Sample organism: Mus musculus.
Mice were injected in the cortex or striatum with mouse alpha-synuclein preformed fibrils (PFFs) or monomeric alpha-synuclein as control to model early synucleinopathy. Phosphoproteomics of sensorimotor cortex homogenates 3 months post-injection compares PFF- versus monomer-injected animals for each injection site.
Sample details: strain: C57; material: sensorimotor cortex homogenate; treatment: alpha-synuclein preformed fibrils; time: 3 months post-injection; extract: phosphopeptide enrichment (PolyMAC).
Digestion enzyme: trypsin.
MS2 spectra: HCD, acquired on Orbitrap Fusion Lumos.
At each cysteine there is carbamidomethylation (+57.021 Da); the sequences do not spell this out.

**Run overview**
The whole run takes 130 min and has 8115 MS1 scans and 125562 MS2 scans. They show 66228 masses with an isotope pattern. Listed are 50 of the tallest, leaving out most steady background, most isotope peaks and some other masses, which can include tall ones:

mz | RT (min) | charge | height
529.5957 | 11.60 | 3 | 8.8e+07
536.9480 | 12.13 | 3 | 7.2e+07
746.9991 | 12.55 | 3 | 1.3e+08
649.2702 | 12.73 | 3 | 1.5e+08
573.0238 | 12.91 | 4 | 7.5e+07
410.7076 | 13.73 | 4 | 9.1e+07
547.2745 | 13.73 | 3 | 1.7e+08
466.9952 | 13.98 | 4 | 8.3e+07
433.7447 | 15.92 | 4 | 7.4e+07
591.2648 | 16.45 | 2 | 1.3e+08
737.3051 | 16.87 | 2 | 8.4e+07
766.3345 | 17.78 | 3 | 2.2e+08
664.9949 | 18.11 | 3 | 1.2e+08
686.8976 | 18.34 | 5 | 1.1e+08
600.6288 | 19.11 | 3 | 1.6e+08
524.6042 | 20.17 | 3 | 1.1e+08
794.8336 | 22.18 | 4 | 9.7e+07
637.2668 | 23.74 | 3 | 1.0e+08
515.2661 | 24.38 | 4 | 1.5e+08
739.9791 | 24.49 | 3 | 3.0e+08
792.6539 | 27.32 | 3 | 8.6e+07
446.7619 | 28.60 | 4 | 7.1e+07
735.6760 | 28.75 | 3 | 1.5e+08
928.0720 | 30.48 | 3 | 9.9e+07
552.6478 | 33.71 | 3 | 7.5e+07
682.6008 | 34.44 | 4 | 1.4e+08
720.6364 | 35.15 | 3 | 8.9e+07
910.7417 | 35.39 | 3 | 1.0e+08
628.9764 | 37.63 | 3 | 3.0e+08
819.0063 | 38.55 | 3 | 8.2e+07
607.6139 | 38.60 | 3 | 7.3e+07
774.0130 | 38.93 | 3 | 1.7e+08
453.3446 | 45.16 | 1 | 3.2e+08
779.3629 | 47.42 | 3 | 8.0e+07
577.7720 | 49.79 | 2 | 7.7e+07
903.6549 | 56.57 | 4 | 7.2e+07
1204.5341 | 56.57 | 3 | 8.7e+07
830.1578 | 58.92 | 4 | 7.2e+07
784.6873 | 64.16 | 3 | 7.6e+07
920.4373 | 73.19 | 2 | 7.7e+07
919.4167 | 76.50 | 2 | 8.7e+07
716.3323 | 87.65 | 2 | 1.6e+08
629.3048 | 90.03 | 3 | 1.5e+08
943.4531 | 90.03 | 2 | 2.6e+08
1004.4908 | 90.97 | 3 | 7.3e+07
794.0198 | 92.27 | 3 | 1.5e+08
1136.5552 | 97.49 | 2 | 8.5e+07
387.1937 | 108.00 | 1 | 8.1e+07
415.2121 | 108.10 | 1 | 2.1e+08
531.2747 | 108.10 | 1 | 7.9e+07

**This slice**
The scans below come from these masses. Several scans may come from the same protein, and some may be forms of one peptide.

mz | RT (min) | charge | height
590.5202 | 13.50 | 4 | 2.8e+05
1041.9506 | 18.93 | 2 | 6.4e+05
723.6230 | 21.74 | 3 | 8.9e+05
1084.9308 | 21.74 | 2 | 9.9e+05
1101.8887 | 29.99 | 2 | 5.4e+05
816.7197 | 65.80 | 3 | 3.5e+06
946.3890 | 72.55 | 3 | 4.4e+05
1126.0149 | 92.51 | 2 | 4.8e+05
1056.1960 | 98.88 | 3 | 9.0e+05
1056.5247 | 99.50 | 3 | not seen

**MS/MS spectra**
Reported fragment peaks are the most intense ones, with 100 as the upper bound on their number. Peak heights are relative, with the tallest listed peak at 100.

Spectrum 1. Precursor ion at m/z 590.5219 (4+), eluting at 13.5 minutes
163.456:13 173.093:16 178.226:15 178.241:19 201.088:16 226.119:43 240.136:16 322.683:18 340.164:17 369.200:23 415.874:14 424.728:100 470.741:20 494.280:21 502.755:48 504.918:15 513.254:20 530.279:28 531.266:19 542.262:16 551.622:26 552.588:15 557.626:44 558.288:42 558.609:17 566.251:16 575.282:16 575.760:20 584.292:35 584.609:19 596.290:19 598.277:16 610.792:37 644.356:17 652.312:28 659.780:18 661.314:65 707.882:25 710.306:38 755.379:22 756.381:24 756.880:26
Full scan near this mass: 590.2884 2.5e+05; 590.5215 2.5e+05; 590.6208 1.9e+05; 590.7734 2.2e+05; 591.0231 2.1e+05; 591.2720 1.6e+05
Peptide call: KLCQPQNATTDSS[+79.9663]PPREHGR (70%); or KLCQPQNATTDS[+79.9663]SPPREHGR (15%)
Protein: RNA polymerase II elongation factor ELL (Ell, O08856)
Peak annotations, assuming the first:
369.200 y3 +HGR
424.728 y7++
659.780 y11++
710.306 y12++ +T
530.279 b4
755.379 b6 +PQ
470.741 b8++ +NA
502.755 y9-H3PO4++
610.792 y11-H3PO4++
661.314 y12-H3PO4++
513.254 b4-NH3
340.164 int. PQN

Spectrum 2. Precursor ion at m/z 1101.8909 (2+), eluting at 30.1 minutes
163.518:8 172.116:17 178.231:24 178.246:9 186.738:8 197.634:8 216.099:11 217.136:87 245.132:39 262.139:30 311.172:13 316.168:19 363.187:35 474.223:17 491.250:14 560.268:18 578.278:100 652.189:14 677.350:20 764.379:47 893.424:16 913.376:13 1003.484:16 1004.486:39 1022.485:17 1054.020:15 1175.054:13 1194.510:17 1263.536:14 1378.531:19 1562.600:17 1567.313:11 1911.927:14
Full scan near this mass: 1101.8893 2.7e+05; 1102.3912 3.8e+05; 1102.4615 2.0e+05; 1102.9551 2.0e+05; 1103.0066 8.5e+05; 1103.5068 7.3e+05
Peptide call: MLAES[+79.9663]DDS[+79.9663]GDEESVSQTDK (99%)
Protein: Oxysterol-binding protein 1 (Osbp, Q3B7Z2)
Peak annotations:
262.139 y2 +DK
363.187 y3 +T
491.250 y4 +Q
578.278 y5 +S
677.350 y6 +V
764.379 y7 +S
893.424 y8 +E
1194.510 y11 +GDE
245.132 b2 +ML
316.168 b3 +A
474.223 y4-NH3
560.268 y5-H2O
1263.536 y12-H3PO4
217.136 a2
216.099 int. SQ

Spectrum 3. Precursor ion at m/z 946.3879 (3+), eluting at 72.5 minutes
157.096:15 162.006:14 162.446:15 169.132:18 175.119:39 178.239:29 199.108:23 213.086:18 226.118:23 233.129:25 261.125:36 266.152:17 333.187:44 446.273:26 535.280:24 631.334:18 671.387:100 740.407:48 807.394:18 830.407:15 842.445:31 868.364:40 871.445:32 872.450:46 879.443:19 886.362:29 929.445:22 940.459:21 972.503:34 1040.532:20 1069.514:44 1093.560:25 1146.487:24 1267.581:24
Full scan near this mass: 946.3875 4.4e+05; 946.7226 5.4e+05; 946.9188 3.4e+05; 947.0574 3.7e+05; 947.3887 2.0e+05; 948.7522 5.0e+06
Peptide call: GPPEGSETMPYIDES[+79.9663]PTMS[+79.9663]PQLSAR (85%); or another sequence or form (15%)
Protein: Active breakpoint cluster region-related protein (Abr, Q5SSL4)
Peak annotations:
175.119 y1 +R
333.187 y3 +SA
446.273 y4 +L
671.387 y6 +PQ
886.362 b9
1146.487 b11 +PY
740.407 y7-H3PO4
871.445 y8-H3PO4
972.503 y9-H3PO4
535.280 y10-H3PO4++
868.364 b9-H2O
199.108 int. PT
226.118 int. PQ
233.129 int. PY-CO
261.125 int. PY

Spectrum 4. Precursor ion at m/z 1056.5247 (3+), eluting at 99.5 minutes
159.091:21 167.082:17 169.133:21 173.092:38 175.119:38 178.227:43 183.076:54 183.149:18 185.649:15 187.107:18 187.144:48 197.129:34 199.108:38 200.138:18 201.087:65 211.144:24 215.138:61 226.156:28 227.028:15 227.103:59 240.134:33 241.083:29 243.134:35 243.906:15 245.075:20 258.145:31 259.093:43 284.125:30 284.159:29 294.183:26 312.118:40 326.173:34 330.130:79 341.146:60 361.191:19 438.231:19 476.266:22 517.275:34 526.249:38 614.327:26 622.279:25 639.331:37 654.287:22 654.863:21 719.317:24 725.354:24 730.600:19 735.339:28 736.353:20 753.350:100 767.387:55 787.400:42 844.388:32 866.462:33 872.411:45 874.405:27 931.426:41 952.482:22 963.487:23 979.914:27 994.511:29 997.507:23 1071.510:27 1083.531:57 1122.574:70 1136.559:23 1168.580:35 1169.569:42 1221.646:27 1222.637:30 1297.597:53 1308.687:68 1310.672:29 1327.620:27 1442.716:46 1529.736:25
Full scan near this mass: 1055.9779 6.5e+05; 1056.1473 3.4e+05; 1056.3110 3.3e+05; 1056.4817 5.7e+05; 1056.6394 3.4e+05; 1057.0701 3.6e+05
Peptide call: THTQDAVPLTLGQEFSGYVQQVQYAMVR isolated at M+1 (55%); or THTQDAVPLTLGQ[+0.9840]EFSGYVQQVQYAMVR (5%); or another sequence or form (40%)
Protein: Fumarate hydratase, mitochondrial (Fh, P97807), if the peptide is right
Peak annotations, assuming the first:
175.119 y1 +R
476.266 y4 +AMV
639.331 y5 +Y
767.387 y6 +Q
866.462 y7 +V
994.511 y8 +Q
1122.574 y9 +Q
1221.646 y10 +V
654.287 b6
753.350 b7 +V
963.487 b9 +PL
735.339 b7-H2O
725.354 a7

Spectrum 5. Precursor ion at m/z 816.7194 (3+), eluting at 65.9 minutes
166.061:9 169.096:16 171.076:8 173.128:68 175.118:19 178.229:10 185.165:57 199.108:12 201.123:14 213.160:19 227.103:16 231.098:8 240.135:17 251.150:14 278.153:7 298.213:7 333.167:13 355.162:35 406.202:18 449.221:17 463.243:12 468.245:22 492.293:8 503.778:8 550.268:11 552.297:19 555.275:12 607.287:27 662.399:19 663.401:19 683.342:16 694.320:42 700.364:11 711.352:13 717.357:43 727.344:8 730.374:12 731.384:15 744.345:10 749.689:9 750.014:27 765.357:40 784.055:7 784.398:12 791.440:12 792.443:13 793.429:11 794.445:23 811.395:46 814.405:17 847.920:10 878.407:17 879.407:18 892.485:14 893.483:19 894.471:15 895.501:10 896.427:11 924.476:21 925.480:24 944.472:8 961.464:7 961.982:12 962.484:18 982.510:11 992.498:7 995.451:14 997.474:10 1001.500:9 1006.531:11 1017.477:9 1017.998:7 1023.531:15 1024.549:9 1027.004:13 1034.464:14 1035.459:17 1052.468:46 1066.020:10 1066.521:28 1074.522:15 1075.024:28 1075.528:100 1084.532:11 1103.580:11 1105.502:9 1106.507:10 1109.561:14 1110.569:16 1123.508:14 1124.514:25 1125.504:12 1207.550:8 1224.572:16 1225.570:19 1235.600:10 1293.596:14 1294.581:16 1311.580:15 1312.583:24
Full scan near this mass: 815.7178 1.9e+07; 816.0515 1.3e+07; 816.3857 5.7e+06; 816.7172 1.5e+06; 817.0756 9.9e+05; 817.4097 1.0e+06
Peptide call: unassigned

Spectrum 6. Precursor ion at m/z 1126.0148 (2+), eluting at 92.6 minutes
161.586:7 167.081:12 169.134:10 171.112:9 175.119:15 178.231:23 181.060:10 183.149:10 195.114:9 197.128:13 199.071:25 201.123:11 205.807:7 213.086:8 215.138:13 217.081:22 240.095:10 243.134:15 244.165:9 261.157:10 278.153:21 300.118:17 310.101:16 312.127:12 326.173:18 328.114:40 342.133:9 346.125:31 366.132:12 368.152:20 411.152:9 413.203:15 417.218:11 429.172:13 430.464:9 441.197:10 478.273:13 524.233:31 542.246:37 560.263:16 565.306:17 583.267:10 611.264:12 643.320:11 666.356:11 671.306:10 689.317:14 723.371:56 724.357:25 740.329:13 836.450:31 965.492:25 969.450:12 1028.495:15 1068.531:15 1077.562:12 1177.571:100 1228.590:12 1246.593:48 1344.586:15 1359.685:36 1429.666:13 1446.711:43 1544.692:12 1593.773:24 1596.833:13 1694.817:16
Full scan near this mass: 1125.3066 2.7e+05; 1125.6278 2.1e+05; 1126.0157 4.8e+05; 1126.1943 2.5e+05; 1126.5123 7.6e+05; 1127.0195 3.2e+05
Peptide call: ESELTFSLS[+79.9663]PDELGTSSIMK (99%)
Protein: Vacuolar protein sorting 13D (Vps13d, B1ART2)
Peak annotations:
278.153 y2 +MK
478.273 y4 +SI
565.306 y5 +S
666.356 y6 +T
723.371 y7 +G
836.450 y8 +L
965.492 y9 +E
1177.571 y11 +PD
1344.586 y12 +S[+79.9663]
1544.692 y14 +SL
217.081 b2 +ES
346.125 b3 +E
560.263 b5 +LT
1246.593 y12-H3PO4
1359.685 y13-H3PO4
1446.711 y14-H3PO4
1593.773 y15-H3PO4
1694.817 y16-H3PO4
199.071 b2-H2O
328.114 b3-H2O
441.197 b4-H2O
542.246 b5-H2O
689.317 b6-H2O
171.112 int. LG
197.128 int. LT-H2O
201.123 int. SL
213.086 int. PD
215.138 int. LT
243.134 int. EL

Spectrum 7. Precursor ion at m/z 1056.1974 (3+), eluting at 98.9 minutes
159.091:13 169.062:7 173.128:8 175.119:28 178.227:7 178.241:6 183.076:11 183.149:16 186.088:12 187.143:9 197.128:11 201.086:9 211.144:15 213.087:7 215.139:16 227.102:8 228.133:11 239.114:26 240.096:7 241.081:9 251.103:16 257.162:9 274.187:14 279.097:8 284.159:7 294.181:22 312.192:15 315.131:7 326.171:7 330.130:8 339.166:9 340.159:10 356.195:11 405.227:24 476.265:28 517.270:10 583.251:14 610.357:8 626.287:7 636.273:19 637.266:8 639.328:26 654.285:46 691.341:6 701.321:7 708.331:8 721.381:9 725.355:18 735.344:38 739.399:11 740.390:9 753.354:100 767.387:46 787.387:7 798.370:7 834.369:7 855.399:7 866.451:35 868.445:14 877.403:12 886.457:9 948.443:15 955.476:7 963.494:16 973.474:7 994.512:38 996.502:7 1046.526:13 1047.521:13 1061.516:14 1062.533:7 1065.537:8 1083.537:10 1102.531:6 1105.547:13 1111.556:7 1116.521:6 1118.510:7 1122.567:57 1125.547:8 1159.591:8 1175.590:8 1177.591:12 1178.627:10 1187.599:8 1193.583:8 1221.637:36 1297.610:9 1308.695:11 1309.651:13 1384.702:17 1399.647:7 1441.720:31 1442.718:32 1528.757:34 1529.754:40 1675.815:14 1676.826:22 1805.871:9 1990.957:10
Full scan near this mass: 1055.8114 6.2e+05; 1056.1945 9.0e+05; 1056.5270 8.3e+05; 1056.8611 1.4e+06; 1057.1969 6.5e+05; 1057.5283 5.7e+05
Peptide call: THTQDAVPLTLGQEFSGYVQQVQYAMVR (99%)
Protein: Fumarate hydratase, mitochondrial (Fh, P97807)
Peak annotations:
175.119 y1 +R
274.187 y2 +V
405.227 y3 +M
476.265 y4 +A
639.328 y5 +Y
767.387 y6 +Q
866.451 y7 +V
994.512 y8 +Q
1122.567 y9 +Q
1221.637 y10 +V
1384.702 y11 +Y
1441.720 y12 +G
1528.757 y13 +S
1675.815 y14 +F
1102.531 y19++
239.114 b2 +TH
340.159 b3 +T
583.251 b5 +QD
654.285 b6 +A
753.354 b7 +V
963.494 b9 +PL
973.474 b18++
257.162 y2-NH3
1105.547 y9-NH3
636.273 b6-H2O
637.266 b6-NH3
735.344 b7-H2O
1046.526 b10-H2O
1047.521 b10-NH3
626.287 a6
725.355 a7
183.149 int. PL-CO
186.088 int. GQ
187.143 int. LT-CO
197.128 int. VP
211.144 int. PL
215.139 int. LT
228.133 int. VQ
294.181 int. PLT-H2O
312.192 int. PLT
315.131 int. QDA
356.195 int. VQQ
610.357 int. PLTLGQ
1442.718 y12 13C
1529.754 y13 13C
1676.826 y14 13C

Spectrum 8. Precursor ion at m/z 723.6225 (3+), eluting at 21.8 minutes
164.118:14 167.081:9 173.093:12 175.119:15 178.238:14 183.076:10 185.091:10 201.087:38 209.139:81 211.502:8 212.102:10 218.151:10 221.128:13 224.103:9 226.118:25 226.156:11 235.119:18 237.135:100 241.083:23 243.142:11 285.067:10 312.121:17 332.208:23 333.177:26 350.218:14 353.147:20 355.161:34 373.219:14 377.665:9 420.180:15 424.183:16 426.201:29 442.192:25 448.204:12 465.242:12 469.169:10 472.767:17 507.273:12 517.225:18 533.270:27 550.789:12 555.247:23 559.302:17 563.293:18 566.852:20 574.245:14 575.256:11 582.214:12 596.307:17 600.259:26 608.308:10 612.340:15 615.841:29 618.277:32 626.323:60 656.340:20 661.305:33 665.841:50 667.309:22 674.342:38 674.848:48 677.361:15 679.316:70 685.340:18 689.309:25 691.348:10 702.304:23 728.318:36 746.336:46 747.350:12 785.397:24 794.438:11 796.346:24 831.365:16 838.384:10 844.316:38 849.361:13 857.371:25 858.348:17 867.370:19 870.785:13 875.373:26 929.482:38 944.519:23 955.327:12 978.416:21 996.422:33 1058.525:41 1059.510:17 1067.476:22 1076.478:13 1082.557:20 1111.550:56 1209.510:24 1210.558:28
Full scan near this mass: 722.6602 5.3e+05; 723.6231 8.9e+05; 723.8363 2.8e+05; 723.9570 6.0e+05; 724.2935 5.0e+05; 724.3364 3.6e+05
Peptide call: GPSEAPQEAEAEEGATS[+79.9663]DGEK (90%); or GPSEAPQEAEAEEGAT[+79.9663]SDGEK (5%)
Protein: A-kinase anchor protein 12 (Akap12, Q9WTQ5)
Peak annotations, assuming the first:
333.177 y3 +GEK
448.204 y4 +D
844.316 y8
442.192 b5
667.309 b7 +PQ
796.346 b8 +E
867.370 b9 +A
996.422 b10 +E
1067.476 b11 +A
517.225 y5-H3PO4
618.277 y6-H3PO4
689.309 y7-H3PO4
746.336 y8-H3PO4
875.373 y9-H3PO4
955.327 y9-H2O
224.103 b3-H2O
353.147 b4-H2O
424.183 b5-H2O
849.361 b9-H2O
978.416 b10-H2O
355.161 int. PQE
426.201 int. EAPQ

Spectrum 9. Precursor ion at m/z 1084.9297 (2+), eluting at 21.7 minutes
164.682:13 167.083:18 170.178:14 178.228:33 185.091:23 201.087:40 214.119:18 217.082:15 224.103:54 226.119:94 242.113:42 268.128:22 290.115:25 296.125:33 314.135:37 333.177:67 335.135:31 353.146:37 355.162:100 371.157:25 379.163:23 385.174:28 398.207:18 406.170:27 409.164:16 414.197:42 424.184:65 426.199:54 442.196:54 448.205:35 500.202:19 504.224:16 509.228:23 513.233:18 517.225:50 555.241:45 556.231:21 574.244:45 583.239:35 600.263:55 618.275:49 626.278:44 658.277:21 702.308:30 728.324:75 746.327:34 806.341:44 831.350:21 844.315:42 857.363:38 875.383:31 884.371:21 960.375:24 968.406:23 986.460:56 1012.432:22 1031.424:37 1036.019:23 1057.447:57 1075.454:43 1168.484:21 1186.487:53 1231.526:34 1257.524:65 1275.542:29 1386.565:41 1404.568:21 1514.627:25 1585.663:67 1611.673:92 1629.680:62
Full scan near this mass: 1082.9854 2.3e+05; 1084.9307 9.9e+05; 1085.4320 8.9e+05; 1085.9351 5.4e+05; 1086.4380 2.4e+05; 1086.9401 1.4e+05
The same neutral mass as scan 8, in a different charge state and at about the same time. Recurring here: that scan's b5, y3, y4 and y8.
Peptide call: GPSEAPQEAEAEEGATS[+79.9663]DGEK (95%)
Protein: A-kinase anchor protein 12 (Akap12, Q9WTQ5)
Peak annotations:
333.177 y3 +GEK
448.205 y4 +D
844.315 y8
242.113 b3 +GPS
371.157 b4 +E
442.196 b5 +A
517.225 y5-H3PO4
618.275 y6-H3PO4
746.327 y8-H3PO4
875.383 y9-H3PO4
1075.454 y11-H3PO4
1275.542 y13-H3PO4
1404.568 y14-H3PO4
1629.680 y16-H3PO4
224.103 b3-H2O
353.146 b4-H2O
424.184 b5-H2O
214.119 a3
414.197 a5
296.125 int. PSE-H2O
314.135 int. PSE
355.162 int. PQE
385.174 int. PSEA
426.199 int. EAPQ
555.241 int. PQEAE
626.278 int. PQEAEA

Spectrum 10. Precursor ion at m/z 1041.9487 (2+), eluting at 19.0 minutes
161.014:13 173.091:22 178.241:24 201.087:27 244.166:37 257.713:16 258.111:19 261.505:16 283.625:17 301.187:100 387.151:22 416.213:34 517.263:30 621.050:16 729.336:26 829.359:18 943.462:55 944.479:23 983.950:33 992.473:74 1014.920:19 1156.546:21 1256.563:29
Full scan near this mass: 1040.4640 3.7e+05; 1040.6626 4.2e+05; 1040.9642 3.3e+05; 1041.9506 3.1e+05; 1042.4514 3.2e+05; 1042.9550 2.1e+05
Peptide call: AEADASGNLT[+79.9663]KESPDTN[+0.9840]GPK (90%)
Protein: A-kinase anchor protein 12 (Akap12, Q9WTQ5)
Peak annotations:
244.166 y2 +PK
301.187 y3 +G
416.213 y4 +N[+0.9840]
517.263 y5 +T
729.336 y7 +PD
201.087 b2 +AE
387.151 b4 +AD
829.359 b9
1156.546 y11-H3PO4
1256.563 b13-H3PO4
173.091 a2
258.111 int. ADA

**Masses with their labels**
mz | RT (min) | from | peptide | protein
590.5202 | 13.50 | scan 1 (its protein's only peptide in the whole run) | KLCQPQNATTDSS[+79.9663]PPREHGR (site uncertain) | Ell (rests on one peptide)
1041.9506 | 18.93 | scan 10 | AEADASGNLT[+79.9663]KESPDTN[+0.9840]GPK | Akap12
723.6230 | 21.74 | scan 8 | GPSEAPQEAEAEEGATS[+79.9663]DGEK (site uncertain) | Akap12
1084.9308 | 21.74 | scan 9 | GPSEAPQEAEAEEGATS[+79.9663]DGEK | Akap12
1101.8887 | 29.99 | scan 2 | MLAES[+79.9663]DDS[+79.9663]GDEESVSQTDK | Osbp
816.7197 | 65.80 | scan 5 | unlabelled | -
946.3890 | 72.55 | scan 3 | GPPEGSETMPYIDES[+79.9663]PTMS[+79.9663]PQLSAR | Abr
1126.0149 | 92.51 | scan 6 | ESELTFSLS[+79.9663]PDELGTSSIMK | Vps13d
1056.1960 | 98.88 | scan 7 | THTQDAVPLTLGQEFSGYVQQVQYAMVR | Fh
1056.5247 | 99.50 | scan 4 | THTQDAVPLTLGQEFSGYVQQVQYAMVR isolated at M+1 (uncertain) | Fh, if the peptide is right

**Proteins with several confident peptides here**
- Scans 8, 9 and 10: 2 peptides of A-kinase anchor protein 12 (Akap12, Q9WTQ5). These scans cover residues 568-588 and 1633-1652 of its 1684 residues.